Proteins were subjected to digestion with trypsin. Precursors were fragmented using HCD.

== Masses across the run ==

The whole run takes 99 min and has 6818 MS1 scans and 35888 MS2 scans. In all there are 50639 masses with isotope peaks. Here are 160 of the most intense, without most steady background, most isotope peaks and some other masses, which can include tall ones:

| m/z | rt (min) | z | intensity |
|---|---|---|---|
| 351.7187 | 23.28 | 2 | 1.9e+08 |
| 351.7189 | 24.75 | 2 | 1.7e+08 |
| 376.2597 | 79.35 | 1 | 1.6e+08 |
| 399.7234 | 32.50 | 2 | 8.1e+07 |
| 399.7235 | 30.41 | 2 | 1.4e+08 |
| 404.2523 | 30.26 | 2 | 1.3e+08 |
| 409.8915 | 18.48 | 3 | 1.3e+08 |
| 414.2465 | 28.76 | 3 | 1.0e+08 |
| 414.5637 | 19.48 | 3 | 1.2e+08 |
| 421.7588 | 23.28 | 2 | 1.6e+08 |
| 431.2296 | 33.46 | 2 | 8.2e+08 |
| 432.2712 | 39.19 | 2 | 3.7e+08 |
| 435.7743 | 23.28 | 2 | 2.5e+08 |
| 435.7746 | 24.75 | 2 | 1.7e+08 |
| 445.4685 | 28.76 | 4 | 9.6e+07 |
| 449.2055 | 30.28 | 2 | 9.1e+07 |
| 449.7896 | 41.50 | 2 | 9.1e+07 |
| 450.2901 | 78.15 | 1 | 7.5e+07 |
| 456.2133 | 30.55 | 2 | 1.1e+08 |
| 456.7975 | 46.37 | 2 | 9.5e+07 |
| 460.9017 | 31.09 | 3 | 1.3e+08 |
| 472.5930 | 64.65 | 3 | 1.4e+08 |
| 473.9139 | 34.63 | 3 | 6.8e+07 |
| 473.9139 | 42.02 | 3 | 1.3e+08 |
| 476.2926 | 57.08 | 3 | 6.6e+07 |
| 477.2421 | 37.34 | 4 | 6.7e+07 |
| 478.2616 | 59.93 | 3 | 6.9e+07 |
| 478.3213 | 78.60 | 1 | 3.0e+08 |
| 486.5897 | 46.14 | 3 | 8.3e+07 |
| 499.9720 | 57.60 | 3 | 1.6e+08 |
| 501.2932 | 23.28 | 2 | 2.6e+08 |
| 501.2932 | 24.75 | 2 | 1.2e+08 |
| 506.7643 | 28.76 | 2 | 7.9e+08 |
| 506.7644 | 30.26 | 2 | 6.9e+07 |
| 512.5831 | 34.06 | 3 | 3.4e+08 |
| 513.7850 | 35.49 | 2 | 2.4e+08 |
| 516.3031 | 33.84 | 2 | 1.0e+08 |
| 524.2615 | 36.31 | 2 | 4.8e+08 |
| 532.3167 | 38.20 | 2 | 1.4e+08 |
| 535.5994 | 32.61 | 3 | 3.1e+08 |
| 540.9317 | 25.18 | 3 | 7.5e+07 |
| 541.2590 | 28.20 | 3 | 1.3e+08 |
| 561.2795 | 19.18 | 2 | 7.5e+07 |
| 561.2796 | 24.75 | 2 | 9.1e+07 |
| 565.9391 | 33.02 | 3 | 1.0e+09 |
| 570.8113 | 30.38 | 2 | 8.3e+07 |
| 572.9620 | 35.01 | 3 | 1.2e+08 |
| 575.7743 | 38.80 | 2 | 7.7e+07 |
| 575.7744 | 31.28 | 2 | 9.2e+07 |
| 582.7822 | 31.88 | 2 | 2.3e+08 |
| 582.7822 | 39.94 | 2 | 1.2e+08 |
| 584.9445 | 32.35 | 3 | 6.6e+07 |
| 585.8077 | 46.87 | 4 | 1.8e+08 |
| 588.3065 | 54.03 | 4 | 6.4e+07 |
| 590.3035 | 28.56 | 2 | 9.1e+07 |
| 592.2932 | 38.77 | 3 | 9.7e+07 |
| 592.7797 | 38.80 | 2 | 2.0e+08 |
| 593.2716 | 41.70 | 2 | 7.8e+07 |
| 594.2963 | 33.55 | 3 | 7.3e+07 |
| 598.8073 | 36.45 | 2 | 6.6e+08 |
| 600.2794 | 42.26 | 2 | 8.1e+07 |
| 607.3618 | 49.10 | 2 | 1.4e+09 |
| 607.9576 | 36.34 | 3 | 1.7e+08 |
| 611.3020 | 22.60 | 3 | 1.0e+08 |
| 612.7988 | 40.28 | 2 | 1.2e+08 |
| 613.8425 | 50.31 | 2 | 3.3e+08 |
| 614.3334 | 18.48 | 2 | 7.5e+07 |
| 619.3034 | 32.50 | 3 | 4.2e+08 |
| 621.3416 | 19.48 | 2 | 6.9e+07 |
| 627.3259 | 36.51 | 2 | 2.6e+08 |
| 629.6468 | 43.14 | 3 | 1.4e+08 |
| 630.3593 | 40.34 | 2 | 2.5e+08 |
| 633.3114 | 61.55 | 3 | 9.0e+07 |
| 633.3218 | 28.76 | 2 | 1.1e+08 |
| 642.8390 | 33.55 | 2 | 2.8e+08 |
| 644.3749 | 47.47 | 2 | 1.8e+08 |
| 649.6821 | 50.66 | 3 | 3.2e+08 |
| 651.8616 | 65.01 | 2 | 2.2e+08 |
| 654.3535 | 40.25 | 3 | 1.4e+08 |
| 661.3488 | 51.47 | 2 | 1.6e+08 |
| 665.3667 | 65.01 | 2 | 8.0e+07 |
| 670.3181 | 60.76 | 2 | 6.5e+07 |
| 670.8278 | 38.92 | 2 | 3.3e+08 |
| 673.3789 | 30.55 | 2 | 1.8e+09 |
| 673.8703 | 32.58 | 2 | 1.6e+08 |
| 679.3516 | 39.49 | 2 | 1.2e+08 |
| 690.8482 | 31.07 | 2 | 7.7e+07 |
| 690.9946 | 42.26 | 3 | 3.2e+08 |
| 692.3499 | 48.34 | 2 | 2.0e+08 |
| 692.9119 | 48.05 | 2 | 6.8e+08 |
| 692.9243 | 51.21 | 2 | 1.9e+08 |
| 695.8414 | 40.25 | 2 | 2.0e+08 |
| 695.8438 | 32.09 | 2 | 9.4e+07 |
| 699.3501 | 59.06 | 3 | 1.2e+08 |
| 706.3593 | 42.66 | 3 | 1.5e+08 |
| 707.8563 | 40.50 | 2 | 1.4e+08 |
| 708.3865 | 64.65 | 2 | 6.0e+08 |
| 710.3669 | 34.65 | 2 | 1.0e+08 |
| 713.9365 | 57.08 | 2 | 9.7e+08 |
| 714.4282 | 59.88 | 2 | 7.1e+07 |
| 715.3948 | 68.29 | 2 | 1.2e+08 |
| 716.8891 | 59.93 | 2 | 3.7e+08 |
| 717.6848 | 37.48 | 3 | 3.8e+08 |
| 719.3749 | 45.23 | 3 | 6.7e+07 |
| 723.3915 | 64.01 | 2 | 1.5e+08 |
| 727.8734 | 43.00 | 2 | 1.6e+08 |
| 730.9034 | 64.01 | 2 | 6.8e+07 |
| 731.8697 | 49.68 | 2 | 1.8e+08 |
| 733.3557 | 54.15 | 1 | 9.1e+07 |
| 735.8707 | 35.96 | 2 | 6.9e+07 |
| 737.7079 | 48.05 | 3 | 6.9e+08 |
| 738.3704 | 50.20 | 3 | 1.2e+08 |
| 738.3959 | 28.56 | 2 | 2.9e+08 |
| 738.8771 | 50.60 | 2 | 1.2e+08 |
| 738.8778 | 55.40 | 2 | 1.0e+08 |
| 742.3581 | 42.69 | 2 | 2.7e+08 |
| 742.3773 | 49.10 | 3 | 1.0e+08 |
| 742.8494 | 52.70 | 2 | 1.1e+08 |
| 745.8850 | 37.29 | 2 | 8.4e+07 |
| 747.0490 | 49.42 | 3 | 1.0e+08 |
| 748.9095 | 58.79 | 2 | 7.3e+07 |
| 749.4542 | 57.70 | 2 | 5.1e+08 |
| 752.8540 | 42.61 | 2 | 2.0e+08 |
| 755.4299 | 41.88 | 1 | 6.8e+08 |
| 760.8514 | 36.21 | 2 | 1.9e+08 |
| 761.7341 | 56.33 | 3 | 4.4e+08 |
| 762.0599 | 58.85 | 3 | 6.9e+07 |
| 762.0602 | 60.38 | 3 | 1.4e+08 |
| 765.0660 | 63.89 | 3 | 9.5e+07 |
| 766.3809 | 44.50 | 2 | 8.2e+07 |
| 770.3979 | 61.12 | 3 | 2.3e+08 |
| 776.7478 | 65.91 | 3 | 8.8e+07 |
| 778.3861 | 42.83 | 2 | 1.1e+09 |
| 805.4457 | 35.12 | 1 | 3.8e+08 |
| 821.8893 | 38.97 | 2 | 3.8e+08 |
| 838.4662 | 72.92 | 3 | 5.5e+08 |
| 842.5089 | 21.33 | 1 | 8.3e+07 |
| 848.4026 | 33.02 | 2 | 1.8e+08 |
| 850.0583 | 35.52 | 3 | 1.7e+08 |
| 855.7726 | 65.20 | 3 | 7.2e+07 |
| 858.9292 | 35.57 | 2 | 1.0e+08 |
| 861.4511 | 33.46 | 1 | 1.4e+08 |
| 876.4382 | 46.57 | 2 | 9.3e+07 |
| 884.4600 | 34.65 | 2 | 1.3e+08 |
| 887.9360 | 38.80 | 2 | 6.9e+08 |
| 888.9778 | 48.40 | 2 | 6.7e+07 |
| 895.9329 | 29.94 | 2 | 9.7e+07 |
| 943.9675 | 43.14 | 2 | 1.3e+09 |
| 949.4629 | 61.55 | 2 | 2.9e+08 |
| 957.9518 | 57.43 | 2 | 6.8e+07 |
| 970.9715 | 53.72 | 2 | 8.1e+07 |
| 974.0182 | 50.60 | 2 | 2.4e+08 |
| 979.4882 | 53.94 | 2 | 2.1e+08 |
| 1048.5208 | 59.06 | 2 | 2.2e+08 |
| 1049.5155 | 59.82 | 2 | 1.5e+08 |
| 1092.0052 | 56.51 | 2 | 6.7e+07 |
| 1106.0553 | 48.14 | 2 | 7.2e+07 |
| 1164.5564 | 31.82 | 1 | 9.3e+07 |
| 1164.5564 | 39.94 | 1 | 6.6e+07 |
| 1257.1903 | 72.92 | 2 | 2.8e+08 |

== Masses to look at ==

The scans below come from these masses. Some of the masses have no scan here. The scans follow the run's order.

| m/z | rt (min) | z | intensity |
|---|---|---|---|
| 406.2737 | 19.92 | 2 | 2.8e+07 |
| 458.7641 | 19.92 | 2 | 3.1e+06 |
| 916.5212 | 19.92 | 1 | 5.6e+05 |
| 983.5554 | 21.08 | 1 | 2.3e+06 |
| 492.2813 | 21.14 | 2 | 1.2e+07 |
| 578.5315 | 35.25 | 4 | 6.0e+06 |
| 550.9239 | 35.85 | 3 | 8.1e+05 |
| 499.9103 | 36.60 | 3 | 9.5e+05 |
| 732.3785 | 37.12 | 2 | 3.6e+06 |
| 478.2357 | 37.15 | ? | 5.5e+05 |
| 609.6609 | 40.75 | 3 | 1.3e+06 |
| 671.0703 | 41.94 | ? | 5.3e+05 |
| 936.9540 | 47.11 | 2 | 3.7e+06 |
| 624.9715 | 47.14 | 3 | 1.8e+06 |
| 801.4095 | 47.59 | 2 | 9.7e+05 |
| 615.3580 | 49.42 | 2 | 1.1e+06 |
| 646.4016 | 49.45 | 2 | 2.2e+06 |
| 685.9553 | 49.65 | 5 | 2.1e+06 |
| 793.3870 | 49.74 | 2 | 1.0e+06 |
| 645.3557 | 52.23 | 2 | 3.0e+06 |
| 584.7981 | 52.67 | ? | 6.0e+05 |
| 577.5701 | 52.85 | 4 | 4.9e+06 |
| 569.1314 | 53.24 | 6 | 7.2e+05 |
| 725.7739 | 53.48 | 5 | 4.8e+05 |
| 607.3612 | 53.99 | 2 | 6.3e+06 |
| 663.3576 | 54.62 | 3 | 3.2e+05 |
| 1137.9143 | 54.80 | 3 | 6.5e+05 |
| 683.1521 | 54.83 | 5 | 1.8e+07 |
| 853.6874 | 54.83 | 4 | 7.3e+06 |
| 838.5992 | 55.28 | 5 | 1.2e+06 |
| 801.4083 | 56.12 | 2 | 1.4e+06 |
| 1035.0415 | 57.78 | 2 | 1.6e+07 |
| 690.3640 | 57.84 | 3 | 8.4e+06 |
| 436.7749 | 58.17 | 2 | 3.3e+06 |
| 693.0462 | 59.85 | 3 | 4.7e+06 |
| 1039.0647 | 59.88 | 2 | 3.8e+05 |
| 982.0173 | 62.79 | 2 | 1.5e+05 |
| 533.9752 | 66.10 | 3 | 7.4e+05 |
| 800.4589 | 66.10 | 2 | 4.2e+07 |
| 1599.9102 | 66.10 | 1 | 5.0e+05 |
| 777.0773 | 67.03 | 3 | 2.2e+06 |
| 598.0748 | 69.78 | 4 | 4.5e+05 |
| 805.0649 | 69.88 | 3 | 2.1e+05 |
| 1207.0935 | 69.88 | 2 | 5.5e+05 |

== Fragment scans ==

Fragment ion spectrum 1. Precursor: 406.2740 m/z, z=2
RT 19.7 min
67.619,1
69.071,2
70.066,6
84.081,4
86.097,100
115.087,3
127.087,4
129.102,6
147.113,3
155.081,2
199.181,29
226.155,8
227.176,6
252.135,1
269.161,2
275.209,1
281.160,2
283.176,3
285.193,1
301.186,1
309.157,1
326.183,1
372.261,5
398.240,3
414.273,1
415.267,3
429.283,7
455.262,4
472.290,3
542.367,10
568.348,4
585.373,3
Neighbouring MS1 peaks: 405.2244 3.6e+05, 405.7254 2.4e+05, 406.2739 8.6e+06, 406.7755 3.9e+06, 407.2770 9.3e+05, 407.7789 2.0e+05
Sequences that fit:
#1 IILGPK(carb)K, fair
Peaks accounted for:
imm. L/I 86.097
a2 199.181
imm. P 70.066
y1-18 129.102
b2 227.176
imm. K-17 84.081
int. GP-28 127.087
y4-17 455.262
y5-17 568.348
y4 472.290
y3 415.267
y3-17 398.240
y1 147.113
y5 585.373
int. GP 155.081
int. PK(carb) 269.161
y2-17 301.186
int. GPK(carb) 326.183

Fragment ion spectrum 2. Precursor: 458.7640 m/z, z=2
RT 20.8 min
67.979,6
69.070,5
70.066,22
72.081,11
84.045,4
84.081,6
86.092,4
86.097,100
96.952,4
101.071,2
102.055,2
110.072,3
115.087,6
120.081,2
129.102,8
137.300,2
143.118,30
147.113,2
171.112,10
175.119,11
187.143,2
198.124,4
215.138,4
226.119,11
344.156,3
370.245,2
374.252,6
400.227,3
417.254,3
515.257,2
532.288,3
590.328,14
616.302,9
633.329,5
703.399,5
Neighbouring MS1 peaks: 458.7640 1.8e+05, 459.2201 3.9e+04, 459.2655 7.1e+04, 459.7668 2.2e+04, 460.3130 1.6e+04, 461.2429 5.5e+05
Sequences that fit:
#1 GLITDK(carb)AR, good
Peaks accounted for:
imm. L/I 86.097
a2 143.118
y1 175.119
b2 171.112
y5-17 616.302
y5 633.329
int. IT 215.138
y4 532.288
y3-17 400.227
y3 417.254
int. IT-28 187.143
y4-17 515.257

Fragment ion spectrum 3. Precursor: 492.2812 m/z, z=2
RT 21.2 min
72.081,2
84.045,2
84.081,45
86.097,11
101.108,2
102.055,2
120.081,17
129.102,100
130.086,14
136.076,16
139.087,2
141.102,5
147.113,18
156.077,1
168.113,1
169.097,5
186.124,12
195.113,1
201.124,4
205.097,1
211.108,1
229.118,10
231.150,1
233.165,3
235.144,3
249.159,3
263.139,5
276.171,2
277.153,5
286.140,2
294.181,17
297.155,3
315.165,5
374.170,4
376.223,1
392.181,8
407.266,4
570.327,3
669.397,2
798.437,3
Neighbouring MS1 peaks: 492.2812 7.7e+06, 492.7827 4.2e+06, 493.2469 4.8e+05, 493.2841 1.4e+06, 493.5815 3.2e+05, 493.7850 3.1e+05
Sequences that fit:
#1 GKEVYLFK, firm
Peaks accounted for:
y1-18 129.102
imm. K-17 84.081
y1 147.113
y2 294.181
imm. F 120.081
imm. Y 136.076
y1-17 130.086
b2 186.124
imm. L/I 86.097
int. EVY 392.181
b2-17 169.097
y2-17 277.153
b3 315.165
y3 407.266
int. EVY-18 374.170
b3-18 297.155
y4 570.327
y6 798.437
y2-18 276.171
y5 669.397
imm. K 101.108
imm. E-18 84.045
imm. E 102.055
imm. V 72.081
int. VYL 376.223
b2-18 168.113

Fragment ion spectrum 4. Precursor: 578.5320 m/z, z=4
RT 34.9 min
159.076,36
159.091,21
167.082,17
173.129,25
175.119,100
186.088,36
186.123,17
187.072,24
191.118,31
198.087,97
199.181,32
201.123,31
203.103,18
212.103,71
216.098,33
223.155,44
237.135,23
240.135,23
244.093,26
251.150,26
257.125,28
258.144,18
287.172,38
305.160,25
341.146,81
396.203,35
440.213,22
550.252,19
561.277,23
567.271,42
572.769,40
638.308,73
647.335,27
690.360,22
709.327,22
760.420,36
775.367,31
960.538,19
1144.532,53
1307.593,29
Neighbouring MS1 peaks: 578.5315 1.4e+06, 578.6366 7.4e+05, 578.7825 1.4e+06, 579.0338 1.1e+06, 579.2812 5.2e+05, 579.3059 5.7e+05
Sequences that fit:
#1 ASGVPNEVHIYPGNTHAFMNR, good
Peaks accounted for:
y1 175.119
b3-18 198.087
int. PNE 341.146
y5 638.308
y10 1144.532
y4 567.271
y10(2+) 572.769
b2 159.076
b3 216.098
y6 775.367
y11 1307.593
int. PNEVHI 690.360
int. VPNE 440.213

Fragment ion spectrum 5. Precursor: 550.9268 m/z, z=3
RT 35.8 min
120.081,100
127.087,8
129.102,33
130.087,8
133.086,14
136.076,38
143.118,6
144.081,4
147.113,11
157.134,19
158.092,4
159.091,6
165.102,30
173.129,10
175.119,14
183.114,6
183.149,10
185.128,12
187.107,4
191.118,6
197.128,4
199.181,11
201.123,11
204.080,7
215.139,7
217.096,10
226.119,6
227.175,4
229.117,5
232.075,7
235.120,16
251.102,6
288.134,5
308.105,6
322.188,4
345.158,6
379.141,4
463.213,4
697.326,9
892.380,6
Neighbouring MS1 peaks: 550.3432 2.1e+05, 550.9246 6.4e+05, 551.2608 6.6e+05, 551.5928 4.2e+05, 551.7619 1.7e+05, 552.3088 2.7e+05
Sequences that fit:
#1 FC(cam)ALIDYAPHSNKD, speculative
Peaks accounted for:
imm. F 120.081
imm. Y 136.076
y6 697.326
b2 308.105
int. C(cam)AL 345.158
y4 463.213
b3 379.141

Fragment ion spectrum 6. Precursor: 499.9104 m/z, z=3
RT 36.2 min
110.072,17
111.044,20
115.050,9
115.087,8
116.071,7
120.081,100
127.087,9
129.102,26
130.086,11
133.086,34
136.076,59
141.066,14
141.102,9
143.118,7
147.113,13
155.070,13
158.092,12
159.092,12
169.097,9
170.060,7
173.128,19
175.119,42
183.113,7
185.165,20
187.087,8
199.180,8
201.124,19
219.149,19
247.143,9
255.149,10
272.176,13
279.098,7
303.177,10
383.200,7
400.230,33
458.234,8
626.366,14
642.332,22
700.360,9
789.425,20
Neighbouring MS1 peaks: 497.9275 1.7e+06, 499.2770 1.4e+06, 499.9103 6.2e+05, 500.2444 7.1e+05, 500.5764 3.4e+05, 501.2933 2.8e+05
Sequences that fit:
#1 VFFDM(ox)TVGGQPAGR, good
Peaks accounted for:
imm. F 120.081
y1 175.119
y4 400.230
y7 642.332
a2 219.149
y1-17 158.092
y3 303.177
b2 247.143
y4-17 383.200

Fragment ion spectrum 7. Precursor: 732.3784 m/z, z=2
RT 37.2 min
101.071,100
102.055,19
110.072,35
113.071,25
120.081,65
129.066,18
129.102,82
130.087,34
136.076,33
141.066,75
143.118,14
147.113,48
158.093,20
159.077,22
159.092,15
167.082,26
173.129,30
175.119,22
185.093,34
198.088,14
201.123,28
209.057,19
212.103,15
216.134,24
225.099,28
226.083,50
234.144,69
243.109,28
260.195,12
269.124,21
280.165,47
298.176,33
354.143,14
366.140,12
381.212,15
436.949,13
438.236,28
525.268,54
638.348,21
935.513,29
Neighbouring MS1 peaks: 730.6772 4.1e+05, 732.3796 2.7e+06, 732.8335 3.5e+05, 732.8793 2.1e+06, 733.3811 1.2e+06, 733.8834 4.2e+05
Sequences that fit:
#1 GTQNQPSLLSGFSK, firm
Peaks accounted for:
imm. Q 101.071
y1-18 129.102
b2-18 141.066
y2 234.144
imm. F 120.081
y5 525.268
y1 147.113
int. PSL-18 280.165
y1-17 130.087
int. PSL 298.176
y9 935.513
y4 438.236
y2-18 216.134
b2 159.077
b3-18 269.124
y6 638.348
y3 381.212

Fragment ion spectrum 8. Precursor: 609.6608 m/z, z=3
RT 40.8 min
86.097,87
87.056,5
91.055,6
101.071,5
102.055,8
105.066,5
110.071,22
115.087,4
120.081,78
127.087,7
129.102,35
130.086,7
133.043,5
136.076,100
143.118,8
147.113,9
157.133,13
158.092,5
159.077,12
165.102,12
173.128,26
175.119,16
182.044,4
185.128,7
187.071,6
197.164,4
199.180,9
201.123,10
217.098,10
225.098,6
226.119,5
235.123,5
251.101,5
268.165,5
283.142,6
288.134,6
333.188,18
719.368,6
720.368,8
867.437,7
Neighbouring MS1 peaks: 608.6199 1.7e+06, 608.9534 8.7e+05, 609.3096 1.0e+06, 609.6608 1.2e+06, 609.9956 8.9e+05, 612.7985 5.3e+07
Sequences that fit:
#1 KVLLLGLSC(cam)DDLESHK, tentative
Peaks accounted for:
imm. L/I 86.097
y1-18 129.102
imm. H 110.071
y1 147.113
b13-17(2+) 720.368
imm. E 102.055
y1-17 130.086
imm. C(cam) 133.043

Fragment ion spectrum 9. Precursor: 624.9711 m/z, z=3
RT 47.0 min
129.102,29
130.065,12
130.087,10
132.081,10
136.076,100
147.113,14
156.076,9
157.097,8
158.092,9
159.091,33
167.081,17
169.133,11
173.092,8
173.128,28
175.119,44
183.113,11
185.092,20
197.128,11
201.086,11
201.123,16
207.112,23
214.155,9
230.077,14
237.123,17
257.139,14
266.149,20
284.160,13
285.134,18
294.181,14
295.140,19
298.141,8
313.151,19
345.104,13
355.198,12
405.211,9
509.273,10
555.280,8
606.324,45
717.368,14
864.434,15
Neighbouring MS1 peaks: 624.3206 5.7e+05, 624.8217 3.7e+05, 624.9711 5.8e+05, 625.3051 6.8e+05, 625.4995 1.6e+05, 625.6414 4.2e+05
Sequences that fit:
#1 YAPSVAAEVTYDPSQFK, good
Peaks accounted for:
imm. Y 136.076
y5 606.324
y1-18 129.102
a2 207.112
int. PSV-18 266.149
int. PSQ-18 295.140
int. PSQ 313.151
y2 294.181
y1 147.113
int. PSV 284.160
int. APSV 355.198
y1-17 130.087
y4 509.273
y3-17 405.211
int. PSVAAE 555.280

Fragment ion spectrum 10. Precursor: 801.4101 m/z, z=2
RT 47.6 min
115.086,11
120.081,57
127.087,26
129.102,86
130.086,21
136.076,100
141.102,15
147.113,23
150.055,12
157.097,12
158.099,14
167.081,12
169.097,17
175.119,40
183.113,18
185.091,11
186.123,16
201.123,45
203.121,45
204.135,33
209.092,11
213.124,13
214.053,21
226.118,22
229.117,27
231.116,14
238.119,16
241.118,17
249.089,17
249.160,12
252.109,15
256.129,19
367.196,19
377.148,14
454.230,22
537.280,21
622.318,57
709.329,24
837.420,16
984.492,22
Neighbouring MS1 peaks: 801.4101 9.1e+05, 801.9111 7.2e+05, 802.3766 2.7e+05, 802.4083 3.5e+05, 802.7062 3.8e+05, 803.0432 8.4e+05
Sequences that fit:
#1 MVTM(ox)QFILPASYGK, good
Peaks accounted for:
imm. Y 136.076
y1-18 129.102
y6 622.318
imm. F 120.081
a2 203.121
y2 204.135
y1 147.113
y4 454.230
y1-17 130.086
y3 367.196
int. PAS 256.129
int. PAS-18 238.119
y2-18 186.123
b2 231.116
int. TM(ox)Q 377.148

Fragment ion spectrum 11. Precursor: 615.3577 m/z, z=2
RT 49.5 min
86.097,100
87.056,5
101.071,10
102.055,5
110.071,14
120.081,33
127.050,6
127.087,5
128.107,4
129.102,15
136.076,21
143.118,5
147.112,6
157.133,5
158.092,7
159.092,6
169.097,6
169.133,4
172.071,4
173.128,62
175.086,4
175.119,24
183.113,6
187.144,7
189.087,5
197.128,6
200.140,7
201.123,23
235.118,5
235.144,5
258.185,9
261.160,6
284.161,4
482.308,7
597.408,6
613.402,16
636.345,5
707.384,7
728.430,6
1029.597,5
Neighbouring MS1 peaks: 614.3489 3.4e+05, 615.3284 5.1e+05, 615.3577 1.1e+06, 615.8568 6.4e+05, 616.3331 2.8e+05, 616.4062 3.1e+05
Sequences that fit:
#1 TVTSLDLP(ox)VLR, tentative
Peaks accounted for:
imm. L/I 86.097
a2 173.128
y1 175.119
b2 201.123
y5 613.402
y4-18 482.308
y1-17 158.092
b2-18 183.113
y6 728.430
y9 1029.597
int. TS 189.087
b3-18 284.161

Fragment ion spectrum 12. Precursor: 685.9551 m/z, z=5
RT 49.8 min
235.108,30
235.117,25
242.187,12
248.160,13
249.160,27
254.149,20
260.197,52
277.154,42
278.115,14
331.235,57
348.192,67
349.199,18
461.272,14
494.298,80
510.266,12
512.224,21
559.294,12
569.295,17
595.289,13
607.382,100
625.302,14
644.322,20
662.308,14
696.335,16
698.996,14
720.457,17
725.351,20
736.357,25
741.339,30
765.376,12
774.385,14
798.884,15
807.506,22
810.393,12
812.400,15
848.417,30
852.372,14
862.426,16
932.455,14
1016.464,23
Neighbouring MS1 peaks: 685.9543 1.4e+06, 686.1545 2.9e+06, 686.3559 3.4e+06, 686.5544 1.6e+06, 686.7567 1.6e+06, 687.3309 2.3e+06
Sequences that fit:
#1 LSAEHGSLHK(cam)NAM(ox)FVPHYNLNANSIIYALK, speculative
#2 LSAEH(cam)GSLHKNAM(ox)FVPHYNLNANSIIYALK, speculative
#3 LSAEHGSLH(cam)KNAM(ox)FVPHYNLNANSIIYALK, speculative
Peaks accounted for (first sequence):
y5 607.382
y4 494.298
int. IYA 348.192
y3 331.235
y2 260.197
int. IY 277.154
b15(2+) 848.417
int. YA 235.108
int. IY-28 249.160
int. PH 235.117
b19(3+) 736.357
y7 807.506
int. PHYN 512.224
b3-18 254.149
b13(2+) 725.351
y6 720.457
b14(2+) 798.884
int. YN 278.115
y8(2+) 461.272
b9 932.455
b6 595.289
b10(2+) 559.294
y2-18 242.187

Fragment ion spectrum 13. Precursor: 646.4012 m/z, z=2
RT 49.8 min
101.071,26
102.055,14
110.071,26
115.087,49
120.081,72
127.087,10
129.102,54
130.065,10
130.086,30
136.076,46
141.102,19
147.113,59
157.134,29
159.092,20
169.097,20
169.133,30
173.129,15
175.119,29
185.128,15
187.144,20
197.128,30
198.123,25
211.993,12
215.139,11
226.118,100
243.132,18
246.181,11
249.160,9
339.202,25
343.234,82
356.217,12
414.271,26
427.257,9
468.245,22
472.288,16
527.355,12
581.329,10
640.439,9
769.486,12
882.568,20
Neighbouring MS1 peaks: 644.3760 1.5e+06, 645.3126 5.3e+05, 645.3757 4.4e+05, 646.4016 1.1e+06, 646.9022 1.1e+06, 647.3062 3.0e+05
Sequences that fit:
#1 LAPQLEILAPVK, firm
Peaks accounted for:
y3 343.234
y1 147.113
y1-18 129.102
y1-17 130.086
a2 157.134
y4 414.271
imm. Q 101.071
int. PQL 339.202
int. PQLE 468.245
y8 882.568
b2 185.128
imm. E 102.055
y5 527.355
y7 769.486
int. LEI 356.217
y2 246.181
int. PQLEI 581.329
y6 640.439
int. EILA 427.257

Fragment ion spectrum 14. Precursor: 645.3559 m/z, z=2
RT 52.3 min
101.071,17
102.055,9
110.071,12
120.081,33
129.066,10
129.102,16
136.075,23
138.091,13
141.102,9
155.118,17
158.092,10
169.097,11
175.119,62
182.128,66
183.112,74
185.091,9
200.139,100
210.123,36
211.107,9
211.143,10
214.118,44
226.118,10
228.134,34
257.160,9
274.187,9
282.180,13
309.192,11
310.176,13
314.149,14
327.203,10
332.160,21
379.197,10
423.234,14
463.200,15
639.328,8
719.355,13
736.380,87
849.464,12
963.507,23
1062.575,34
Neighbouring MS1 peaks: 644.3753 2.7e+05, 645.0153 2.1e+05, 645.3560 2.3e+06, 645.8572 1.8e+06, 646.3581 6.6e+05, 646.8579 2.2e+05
Sequences that fit:
#1 QVVNIPSFMVR, firm
Peaks accounted for:
a2 200.139
y6 736.380
y1 175.119
int. VN 214.118
b2-18 210.123
b2 228.134
y9 1062.575
imm. F 120.081
y8 963.507
int. PSF 332.160
a1 101.071
int. PSFM 463.200
b4-18 423.234
int. PSF-18 314.149
y6-17 719.355
b3-17 310.176
y7 849.464
b3-18 309.192
y1-17 158.092
b3 327.203
int. IP 211.143
y2-17 257.160
b2-17 211.107
y2 274.187
int. PS 185.091
y5 639.328

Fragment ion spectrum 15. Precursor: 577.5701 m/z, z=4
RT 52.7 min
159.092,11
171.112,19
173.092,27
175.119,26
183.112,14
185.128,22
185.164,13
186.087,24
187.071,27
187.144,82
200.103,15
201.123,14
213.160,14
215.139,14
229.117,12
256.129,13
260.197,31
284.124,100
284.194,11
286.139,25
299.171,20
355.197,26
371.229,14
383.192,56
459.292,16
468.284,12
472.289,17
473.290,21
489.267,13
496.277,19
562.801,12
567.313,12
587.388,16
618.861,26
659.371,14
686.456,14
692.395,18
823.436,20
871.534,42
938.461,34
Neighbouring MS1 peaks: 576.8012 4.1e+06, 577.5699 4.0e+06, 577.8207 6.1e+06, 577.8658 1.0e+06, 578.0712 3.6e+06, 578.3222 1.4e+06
Sequences that fit:
#1 ATPGEVLANAFGLRHSQVAQIK, tentative
Peaks accounted for:
y2 260.197
b2 173.092
y11(2+) 618.861
y12(2+) 692.395
y4 459.292
y3-17 371.229

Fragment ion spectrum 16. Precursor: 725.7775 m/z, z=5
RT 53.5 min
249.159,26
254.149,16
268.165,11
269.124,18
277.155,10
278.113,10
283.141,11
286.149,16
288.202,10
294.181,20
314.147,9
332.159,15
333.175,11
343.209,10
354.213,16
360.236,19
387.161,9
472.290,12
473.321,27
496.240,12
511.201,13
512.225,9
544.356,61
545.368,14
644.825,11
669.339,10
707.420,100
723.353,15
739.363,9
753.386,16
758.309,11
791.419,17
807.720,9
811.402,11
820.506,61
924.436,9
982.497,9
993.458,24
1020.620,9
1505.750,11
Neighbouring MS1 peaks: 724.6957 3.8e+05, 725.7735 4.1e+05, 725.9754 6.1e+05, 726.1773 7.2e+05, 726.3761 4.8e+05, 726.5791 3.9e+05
Sequences that fit:
#1 LSAEHGSLHK(carb)NAM(ox)FVPHYNLNANSIIYALKGR, speculative
#2 (carb)-LSAEHGSLHKNAM(ox)FVPHYNLNANSIIYALKGR, speculative
Peaks accounted for (first sequence):
y6 707.420
y5 544.356
y7 820.506
y4 473.321
int. IY-28 249.159
y3 360.236
int. K(carb)N 286.149
b3-18 254.149
y6(2+) 354.213
b12(2+) 644.825
y3-17 343.209
int. IY 277.155
int. YN 278.113
int. PHYN 512.225
int. NANS 387.161
y9 1020.620

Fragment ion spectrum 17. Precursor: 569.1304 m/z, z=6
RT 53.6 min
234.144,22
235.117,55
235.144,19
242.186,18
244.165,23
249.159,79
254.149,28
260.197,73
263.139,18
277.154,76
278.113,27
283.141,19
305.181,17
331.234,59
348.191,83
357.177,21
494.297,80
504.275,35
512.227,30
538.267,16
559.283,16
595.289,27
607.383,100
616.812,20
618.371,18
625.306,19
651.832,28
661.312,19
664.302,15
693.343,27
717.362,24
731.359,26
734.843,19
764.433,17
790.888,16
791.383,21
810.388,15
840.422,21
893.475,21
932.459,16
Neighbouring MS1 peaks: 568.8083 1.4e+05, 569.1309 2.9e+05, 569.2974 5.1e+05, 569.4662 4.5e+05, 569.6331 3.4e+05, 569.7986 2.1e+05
Sequences that fit: unknown

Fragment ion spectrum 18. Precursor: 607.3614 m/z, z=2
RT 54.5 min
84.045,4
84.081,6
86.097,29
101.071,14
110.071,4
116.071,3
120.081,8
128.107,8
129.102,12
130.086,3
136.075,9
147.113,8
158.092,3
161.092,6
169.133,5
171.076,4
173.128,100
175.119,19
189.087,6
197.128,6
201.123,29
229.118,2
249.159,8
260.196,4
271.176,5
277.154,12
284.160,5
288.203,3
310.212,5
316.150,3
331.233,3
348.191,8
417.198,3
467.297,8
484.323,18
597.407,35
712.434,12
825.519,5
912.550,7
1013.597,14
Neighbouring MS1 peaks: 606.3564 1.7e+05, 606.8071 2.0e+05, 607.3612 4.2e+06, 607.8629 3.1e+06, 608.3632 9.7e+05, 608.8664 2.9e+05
Sequences that fit:
#1 TVTSLDLPVLR, firm
Peaks accounted for:
a2 173.128
y5 597.407
imm. L/I 86.097
b2 201.123
y1 175.119
y4 484.323
y9 1013.597
y6 712.434
y4-17 467.297
y8 912.550
int. PV 197.128
int. TS 189.087
int. TS-28 161.092
y7 825.519
b3-18 284.160
y2-17 271.176
int. LPV 310.212
int. PV-28 169.133
int. TS-18 171.076
int. SLD 316.150
y1-17 158.092
int. TSLD 417.198
y2 288.203
int. LD 229.118

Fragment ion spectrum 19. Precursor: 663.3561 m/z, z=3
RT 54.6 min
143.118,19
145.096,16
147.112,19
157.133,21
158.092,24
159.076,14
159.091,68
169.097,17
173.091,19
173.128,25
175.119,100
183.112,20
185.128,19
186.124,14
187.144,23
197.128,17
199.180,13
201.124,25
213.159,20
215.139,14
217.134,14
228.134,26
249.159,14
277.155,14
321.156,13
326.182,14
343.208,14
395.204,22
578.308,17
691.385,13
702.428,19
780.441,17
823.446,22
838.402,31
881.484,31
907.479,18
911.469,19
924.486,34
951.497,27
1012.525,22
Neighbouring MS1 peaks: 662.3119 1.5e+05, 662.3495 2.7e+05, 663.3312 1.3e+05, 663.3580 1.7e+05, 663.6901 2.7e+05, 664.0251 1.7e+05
Sequences that fit:
#1 TALSHVDNLITGVTK(carb)GYR, speculative
Peaks accounted for:
y1 175.119
y8 924.486
b8 838.402
b9 951.497
y1-17 158.092
y7 823.446
y3 395.204
b2 173.091
b17(2+) 907.479
a2 145.096
y2-17 321.156

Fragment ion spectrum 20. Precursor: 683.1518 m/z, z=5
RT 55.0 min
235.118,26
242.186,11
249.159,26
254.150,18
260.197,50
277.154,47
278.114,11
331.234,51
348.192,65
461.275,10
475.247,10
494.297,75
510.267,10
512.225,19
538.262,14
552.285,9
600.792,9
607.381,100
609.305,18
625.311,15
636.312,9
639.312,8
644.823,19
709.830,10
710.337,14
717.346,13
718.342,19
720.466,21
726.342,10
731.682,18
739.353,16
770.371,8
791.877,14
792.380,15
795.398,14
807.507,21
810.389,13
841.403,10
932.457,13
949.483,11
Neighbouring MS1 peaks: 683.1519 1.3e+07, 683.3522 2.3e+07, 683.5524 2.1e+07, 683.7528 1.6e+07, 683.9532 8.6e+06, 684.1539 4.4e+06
Sequences that fit:
#1 LSAEHGSLHK(carb)NAM(ox)FVPHYNLNANSIIYALK, good
Peaks accounted for:
y5 607.381
y4 494.297
int. IYA 348.192
y3 331.234
y2 260.197
int. IY 277.154
int. PH 235.118
int. IY-28 249.159
y6 720.466
b12(2+) 644.823
b13(2+) 718.342
int. PHYN 512.225
b3-18 254.150
b19(3+) 731.682
b11(2+) 609.305
int. PHYNLN 739.353
int. PHYNL 625.311
b14(2+) iso1 792.380
b5 538.262
b8 795.398
b14(2+) 791.877
b13-17(2+) iso1 710.337
b9 932.457
int. YN 278.114
y2-18 242.186
b15(2+) 841.403
y8(2+) 461.275
a5 510.267
b13-17(2+) 709.830
b12-17(2+) 636.312
b10(2+) 552.285
b11-17(2+) 600.792
b17(3+) 639.312

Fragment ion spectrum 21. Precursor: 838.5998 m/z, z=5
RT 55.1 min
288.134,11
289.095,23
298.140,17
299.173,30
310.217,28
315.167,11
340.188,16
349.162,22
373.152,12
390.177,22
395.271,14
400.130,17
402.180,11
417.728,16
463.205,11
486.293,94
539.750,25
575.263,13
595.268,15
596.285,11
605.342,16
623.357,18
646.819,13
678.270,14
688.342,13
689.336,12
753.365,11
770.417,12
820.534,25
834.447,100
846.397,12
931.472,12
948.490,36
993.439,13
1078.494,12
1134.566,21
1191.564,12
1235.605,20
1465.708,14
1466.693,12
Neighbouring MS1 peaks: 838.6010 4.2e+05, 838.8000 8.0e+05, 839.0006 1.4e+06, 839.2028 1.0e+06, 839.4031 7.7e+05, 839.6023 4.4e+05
Sequences that fit:
#1 FNQC(cam)QLDSINALEPDHRVESEAGLTETWNPNHPELK, good
Peaks accounted for:
y7 834.447
y4 486.293
y8 948.490
int. INA 299.173
int. QC(cam) 289.095
int. PNH 349.162
b3 390.177
y9 1134.566
y10 1235.605
y5 623.357
y5-18 605.342
int. LEP 340.188
y7(2+) 417.728
b5 678.270
y12 1465.708
int. PNHPEL 688.342
b3-17 373.152
y8-17 931.472
int. TW 288.134
int. C(cam)QL 402.180
int. SIN 315.167
int. NPNH 463.205

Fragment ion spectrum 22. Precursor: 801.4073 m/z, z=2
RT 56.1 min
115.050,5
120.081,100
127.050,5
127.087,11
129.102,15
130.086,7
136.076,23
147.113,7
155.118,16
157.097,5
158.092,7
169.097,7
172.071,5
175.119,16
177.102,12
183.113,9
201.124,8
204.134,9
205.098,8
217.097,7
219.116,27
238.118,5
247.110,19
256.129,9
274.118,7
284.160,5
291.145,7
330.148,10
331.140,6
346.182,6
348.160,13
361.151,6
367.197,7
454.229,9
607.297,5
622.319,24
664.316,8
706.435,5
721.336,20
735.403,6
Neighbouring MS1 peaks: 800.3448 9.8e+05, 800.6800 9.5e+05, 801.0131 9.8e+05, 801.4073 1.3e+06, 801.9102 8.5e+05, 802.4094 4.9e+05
Same precursor as scan 10, but 9 min later. A modification may sit on another residue here, which would move the fragments between the two sites. Shared peaks include that scan's y1, y2, y3, y4 and y6.
Sequences that fit:
#1 M(ox)VTMQFILPASYGK, firm
Peaks accounted for:
imm. F 120.081
a2 219.116
y6 622.319
imm. Y 136.076
b2 247.110
y1-18 129.102
b3 348.160
b3-18 330.148
b2-64 183.113
int. PAS 256.129
y4 454.229
y2 204.134
int. VT 201.124
y1-17 130.086
y3 367.197
int. PA 169.097
y1 147.113
int. TMQ 361.151
y7 735.403
b3-64 284.160
int. PAS-18 238.118
Another precursor seems to contribute: GGGFGGGSSFGGGSGFSGGGFGGGGFGGGR, 3+, precursor 800.34. Ions: b2 115.050, b3 172.071, y1 175.119, y4 346.182, y7 607.297, y8 664.316, y9 721.336

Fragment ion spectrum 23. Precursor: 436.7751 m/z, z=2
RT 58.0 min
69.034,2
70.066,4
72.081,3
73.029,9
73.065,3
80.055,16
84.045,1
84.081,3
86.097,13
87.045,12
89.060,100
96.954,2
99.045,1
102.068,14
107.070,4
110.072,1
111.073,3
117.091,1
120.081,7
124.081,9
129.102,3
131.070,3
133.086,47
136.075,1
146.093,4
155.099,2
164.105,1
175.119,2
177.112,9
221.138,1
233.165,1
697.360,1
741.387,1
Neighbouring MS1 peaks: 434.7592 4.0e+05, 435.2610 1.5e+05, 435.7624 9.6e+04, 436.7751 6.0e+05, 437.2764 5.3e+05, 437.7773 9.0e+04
Sequences that fit: no peptide assigned

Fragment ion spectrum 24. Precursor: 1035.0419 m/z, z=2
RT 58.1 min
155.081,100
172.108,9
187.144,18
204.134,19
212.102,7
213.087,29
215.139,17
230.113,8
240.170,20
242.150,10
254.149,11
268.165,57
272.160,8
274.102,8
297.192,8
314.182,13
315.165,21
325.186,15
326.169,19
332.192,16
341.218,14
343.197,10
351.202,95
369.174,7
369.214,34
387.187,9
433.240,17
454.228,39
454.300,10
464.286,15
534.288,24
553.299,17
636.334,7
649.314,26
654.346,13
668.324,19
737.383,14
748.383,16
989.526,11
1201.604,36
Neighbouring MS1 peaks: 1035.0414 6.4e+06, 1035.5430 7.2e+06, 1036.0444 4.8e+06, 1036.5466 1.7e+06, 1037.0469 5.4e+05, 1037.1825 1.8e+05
Sequences that fit:
#1 PGLTIGDTIPDLQVDTTQGK, firm
Peaks accounted for:
b2 155.081
b4-18 351.202
b3 268.165
int. PDLQ 454.228
y11 1201.604
b4 369.214
int. PD 213.087
y6 649.314
y5 534.288
y3-17 315.165
a3 240.170
int. IPD 326.169
int. PDLQVD 668.324
y2 204.134
int. LT-28 187.144
y4 433.240
int. PDLQV 553.299
int. LT 215.139
y7 748.383
y3 332.192
b5-18 464.286
b8-18 737.383
a4 341.218
y3-18 314.182
b7 654.346
y9 989.526
int. GLT-18 254.149
int. LQ 242.150
int. TIGD 387.187
int. GLT 272.160
int. TQ 230.113
int. GDT 274.102
b7-18 636.334
int. TQ-18 212.102

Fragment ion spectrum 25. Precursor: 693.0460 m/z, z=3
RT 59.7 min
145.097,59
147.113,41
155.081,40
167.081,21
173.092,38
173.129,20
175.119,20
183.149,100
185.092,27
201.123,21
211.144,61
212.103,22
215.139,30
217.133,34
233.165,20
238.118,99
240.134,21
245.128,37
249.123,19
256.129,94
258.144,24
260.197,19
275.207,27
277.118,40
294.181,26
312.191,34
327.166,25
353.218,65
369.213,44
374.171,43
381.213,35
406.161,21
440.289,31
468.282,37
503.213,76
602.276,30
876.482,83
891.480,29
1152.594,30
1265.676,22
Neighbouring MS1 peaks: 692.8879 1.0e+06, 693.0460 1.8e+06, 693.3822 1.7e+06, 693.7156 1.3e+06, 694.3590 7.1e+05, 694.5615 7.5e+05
Sequences that fit:
#1 ATTAPLTGVIFEPFEEVKK, good
Peaks accounted for:
b3-18 256.129
y7 876.482
int. EPFE 503.213
a2 145.097
int. PLTG 369.213
int. FEP 374.171
y1 147.113
b2-18 155.081
b2 173.092
int. PLTGV 468.282
y6-18(2+) 381.213
int. PLT 312.191
y9 1152.594
y2 275.207
int. PLT-18 294.181
b4-18 327.166
int. TGV 258.144
y10 1265.676
int. TGV-18 240.134
int. FEE 406.161

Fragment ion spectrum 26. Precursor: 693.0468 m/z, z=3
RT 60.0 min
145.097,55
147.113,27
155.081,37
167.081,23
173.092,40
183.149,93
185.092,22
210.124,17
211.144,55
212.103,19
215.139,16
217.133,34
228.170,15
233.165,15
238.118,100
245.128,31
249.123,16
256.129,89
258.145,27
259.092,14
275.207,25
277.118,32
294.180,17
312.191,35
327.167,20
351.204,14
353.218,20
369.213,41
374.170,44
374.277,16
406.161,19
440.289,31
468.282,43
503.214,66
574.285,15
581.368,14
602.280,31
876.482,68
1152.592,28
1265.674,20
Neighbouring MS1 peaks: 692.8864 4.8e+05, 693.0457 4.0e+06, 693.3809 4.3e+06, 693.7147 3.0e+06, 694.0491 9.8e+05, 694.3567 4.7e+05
The same precursor as scan 25 and at about the same time. The peaks in common include that scan's b2, y1, y2, y7, y9 and y10.
Sequences that fit:
#1 ATTAPLTGVIFEPFEEVKK, good
Peaks accounted for:
b3-18 256.129
y7 876.482
int. EPFE 503.214
a2 145.097
int. FEP 374.170
int. PLTGV 468.282
int. PLTG 369.213
b2 173.092
b2-18 155.081
int. PLT 312.191
int. PFEEV 602.280
y9 1152.592
y1 147.113
int. TGV 258.145
y2 275.207
b4-18 327.167
y10 1265.674
int. FEE 406.161
int. PLT-18 294.180
y3 374.277
int. PLTGVI 581.368

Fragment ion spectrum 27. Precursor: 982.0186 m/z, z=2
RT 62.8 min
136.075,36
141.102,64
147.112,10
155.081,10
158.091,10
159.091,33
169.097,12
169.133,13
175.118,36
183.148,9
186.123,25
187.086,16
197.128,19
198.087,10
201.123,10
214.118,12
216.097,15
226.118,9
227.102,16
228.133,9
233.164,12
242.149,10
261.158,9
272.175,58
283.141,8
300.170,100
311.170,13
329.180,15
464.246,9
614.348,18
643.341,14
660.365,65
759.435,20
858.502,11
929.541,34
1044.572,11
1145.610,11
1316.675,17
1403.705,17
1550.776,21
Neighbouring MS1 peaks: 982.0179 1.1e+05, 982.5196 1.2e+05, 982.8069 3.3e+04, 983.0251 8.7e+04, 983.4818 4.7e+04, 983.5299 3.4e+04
Sequences that fit:
#1 IWIFSGNTDAVVPVTSTR, firm
Peaks accounted for:
b2 300.170
y6 660.365
a2 272.175
y1 175.118
y9 929.541
imm. W 159.091
y15 1550.776
y7 759.435
int. VP 197.128
y13 1316.675
y14 1403.705
int. NT 216.097
y6-17 643.341
int. VP-28 169.133
int. IF-28 233.164
y10 1044.572
y8 858.502
y11 1145.610
int. VT 201.123
int. NT-18 198.087
y1-17 158.091
int. IF 261.158
y4 464.246

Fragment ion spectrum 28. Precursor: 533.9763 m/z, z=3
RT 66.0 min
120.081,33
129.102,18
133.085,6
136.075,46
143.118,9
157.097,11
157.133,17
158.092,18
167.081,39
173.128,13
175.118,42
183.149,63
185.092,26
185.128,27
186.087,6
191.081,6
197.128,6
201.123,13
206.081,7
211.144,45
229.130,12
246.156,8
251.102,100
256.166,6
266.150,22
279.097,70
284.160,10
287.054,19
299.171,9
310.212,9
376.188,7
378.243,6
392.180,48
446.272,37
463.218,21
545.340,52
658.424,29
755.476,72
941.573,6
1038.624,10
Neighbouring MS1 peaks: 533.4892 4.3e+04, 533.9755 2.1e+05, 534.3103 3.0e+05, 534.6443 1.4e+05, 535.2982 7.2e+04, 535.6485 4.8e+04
Sequences that fit:
#1 DYLAVPSVPLVSLAR, firm
Peaks accounted for:
a2 251.102
y7 755.476
b2 279.097
int. PL-28 183.149
y5 545.340
b3 392.180
imm. Y 136.075
int. PL 211.144
y1 175.118
int. PS-18 167.081
y4 446.272
y6 658.424
int. LA 185.128
int. PS 185.092
int. VPS-18 266.150
b4 463.218
y1-17 158.092
int. LA-28 157.133
int. SL 201.123
int. SL-28 173.128
y2-17 229.130
int. PS-28 157.097
y10 1038.624
int. VPS 284.160
int. VPL 310.212
y2 246.156
int. VP 197.128
y7(2+) 378.243
y9 941.573

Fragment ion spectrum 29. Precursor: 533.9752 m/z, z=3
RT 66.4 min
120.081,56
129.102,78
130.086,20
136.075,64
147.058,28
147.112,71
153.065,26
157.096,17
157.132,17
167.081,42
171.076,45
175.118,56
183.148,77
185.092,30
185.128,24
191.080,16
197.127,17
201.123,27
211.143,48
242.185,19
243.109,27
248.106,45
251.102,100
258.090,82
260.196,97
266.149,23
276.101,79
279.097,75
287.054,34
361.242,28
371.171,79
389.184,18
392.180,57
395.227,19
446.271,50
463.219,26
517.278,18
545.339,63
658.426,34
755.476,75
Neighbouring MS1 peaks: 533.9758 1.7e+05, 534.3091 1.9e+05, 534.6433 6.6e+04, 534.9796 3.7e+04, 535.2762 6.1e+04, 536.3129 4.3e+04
Same precursor as scan 28 and at about the same time. The peaks in common include that scan's b2, b3, b4, y1, y4, y5, y6 and y7.
Sequences that fit:
#1 DYLAVPSVPLVSLAR, firm
Peaks accounted for:
a2 251.102
b2 279.097
y7 755.476
imm. Y 136.075
y5 545.339
b3 392.180
y1 175.118
y4 446.271
y6 658.426
b4 463.219

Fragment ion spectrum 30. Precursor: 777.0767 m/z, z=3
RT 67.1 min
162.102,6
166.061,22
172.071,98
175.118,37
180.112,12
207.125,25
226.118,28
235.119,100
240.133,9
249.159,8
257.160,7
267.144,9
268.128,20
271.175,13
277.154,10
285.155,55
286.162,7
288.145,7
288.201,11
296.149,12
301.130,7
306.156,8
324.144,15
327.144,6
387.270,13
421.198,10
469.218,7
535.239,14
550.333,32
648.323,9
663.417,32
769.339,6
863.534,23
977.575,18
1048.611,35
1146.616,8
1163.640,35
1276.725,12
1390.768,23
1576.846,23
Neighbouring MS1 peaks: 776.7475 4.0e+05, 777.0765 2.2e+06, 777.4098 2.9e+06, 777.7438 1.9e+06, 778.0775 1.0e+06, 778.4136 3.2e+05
Sequences that fit:
#1 NGIYAPHWNIN(deam)ANSLLYVIR, firm
Peaks accounted for:
int. PH 235.119
b2 172.071
b3 285.155
y1 175.118
y10 1163.640
y9 1048.611
y4 550.333
y5 663.417
int. PH-28 207.125
y7 863.534
y13 1576.846
y12 1390.768
b3-17 268.128
y8 977.575
int. HW 324.144
int. PHWN 535.239
y3 387.270
y2-17 271.175
int. HW-28 296.149
y11 1276.725
y2 288.201
int. PHW 421.198
int. IY 277.154
b3-18 267.144
int. PHWNI 648.323
int. IY-28 249.159
int. APH 306.156
y10-17 1146.616
int. YAPH 469.218
int. WN 301.130
a3 257.160

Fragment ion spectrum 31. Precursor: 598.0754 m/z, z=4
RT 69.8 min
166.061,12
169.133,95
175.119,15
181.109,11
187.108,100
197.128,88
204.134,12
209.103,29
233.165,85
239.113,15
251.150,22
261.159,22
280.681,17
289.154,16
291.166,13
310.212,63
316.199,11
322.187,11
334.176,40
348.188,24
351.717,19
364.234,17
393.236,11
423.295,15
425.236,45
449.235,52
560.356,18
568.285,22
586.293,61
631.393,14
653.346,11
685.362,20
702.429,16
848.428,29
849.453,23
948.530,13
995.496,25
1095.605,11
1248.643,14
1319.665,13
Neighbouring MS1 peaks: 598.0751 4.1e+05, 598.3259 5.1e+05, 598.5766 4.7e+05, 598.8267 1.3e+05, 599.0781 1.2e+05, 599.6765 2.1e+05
Sequences that fit:
#1 SVFLPVLLHAAM(ox)VFYVHTGSGK, fair
#2 SVFLPVLLH(ox)AAMVFYVHTGSGK, speculative
Peaks accounted for (first sequence):
b2 187.108
int. LPV 310.212
y6 586.293
y5 449.235
b3 334.176
y8 848.428
y9 995.496
y4 348.188
y6-18 568.285
y7 685.362
int. PVLLH 560.356
int. LLH 364.234
int. LPVL 423.295
int. PVLLHA 631.393
y12-64 1248.643
y3 291.166
y13-64 1319.665
y2 204.134
int. LHA 322.187

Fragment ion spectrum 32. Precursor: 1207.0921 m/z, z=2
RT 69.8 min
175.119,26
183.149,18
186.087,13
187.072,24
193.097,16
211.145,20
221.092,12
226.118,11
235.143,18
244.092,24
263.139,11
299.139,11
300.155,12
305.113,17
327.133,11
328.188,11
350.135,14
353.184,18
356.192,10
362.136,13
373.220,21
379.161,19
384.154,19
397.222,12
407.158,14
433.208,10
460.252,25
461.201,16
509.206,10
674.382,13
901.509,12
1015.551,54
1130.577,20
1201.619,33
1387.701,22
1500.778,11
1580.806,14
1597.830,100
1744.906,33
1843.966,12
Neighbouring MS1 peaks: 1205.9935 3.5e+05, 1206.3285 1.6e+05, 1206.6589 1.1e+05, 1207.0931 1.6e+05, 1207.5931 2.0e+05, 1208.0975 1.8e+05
Sequences that fit:
#1 GEGYYVFPLWADNGGITLSPTR, firm
Peaks accounted for:
y15 1597.830
y10 1015.551
y12 1201.619
y16 1744.906
y1 175.119
y4 460.252
b2 187.072
b3 244.092
y13 1387.701
y3 373.220
y11 1130.577
int. PL 211.145
int. GYY 384.154
a4 379.161
int. YV-28 235.143
int. PL-28 183.149
int. GY-28 193.097
int. EGY 350.135
y15-17 1580.806
b4 407.158
y6 674.382
int. GY 221.092
y9 901.509
y17 1843.966
int. PLW 397.222
y14 1500.778
int. YY 327.133
int. YY-28 299.139
int. YV 263.139
y3-17 356.192

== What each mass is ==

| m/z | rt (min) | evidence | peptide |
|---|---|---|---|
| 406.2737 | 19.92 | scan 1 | IILGPK(carb)K (uncertain) |
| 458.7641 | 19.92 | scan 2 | GLITDK(carb)AR |
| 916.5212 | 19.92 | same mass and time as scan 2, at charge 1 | GLITDK(carb)AR |
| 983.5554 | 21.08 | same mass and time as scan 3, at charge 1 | GKEVYLFK |
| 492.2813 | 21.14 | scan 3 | GKEVYLFK |
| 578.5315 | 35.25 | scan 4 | ASGVPNEVHIYPGNTHAFMNR |
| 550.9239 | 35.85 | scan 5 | FC(cam)ALIDYAPHSNKD (only a guess) |
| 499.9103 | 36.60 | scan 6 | VFFDM(ox)TVGGQPAGR |
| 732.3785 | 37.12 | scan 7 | GTQNQPSLLSGFSK |
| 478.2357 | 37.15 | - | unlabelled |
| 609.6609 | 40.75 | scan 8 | KVLLLGLSC(cam)DDLESHK (uncertain) |
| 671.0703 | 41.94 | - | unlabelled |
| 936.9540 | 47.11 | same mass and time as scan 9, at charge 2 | YAPSVAAEVTYDPSQFK |
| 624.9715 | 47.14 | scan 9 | YAPSVAAEVTYDPSQFK |
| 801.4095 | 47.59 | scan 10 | MVTM(ox)QFILPASYGK |
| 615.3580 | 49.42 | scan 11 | TVTSLDLP(ox)VLR (only a guess) |
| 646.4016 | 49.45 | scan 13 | LAPQLEILAPVK |
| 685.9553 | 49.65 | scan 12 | LSAEHGSLHK(cam)NAM(ox)FVPHYNLNANSIIYALK (only a guess) |
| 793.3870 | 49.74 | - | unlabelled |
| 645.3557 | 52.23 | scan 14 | QVVNIPSFMVR |
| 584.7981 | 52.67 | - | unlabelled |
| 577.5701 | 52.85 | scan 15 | ATPGEVLANAFGLRHSQVAQIK (uncertain) |
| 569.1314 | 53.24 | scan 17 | unlabelled |
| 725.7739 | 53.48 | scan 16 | LSAEHGSLHK(carb)NAM(ox)FVPHYNLNANSIIYALKGR (only a guess) |
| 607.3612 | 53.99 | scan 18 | TVTSLDLPVLR |
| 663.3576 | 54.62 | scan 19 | TALSHVDNLITGVTK(carb)GYR (only a guess) |
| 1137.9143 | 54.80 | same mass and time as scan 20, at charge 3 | LSAEHGSLHK(carb)NAM(ox)FVPHYNLNANSIIYALK |
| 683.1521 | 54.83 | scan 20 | LSAEHGSLHK(carb)NAM(ox)FVPHYNLNANSIIYALK |
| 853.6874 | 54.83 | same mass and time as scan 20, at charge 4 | LSAEHGSLHK(carb)NAM(ox)FVPHYNLNANSIIYALK |
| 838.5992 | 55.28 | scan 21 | FNQC(cam)QLDSINALEPDHRVESEAGLTETWNPNHPELK |
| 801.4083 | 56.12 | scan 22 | M(ox)VTMQFILPASYGK |
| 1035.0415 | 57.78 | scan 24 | PGLTIGDTIPDLQVDTTQGK |
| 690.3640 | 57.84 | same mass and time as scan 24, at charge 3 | PGLTIGDTIPDLQVDTTQGK |
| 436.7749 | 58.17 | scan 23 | unlabelled |
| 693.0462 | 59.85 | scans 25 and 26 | ATTAPLTGVIFEPFEEVKK |
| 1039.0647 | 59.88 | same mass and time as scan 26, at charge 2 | ATTAPLTGVIFEPFEEVKK |
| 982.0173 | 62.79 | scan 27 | IWIFSGNTDAVVPVTSTR |
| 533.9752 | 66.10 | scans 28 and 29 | DYLAVPSVPLVSLAR |
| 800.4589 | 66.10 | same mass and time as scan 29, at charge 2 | DYLAVPSVPLVSLAR |
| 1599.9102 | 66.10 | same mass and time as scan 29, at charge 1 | DYLAVPSVPLVSLAR |
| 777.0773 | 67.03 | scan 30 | NGIYAPHWNIN(deam)ANSLLYVIR |
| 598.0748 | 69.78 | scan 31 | SVFLPVLLHAAM(ox)VFYVHTGSGK (site uncertain) |
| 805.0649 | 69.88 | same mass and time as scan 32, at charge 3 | GEGYYVFPLWADNGGITLSPTR |
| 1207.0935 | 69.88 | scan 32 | GEGYYVFPLWADNGGITLSPTR |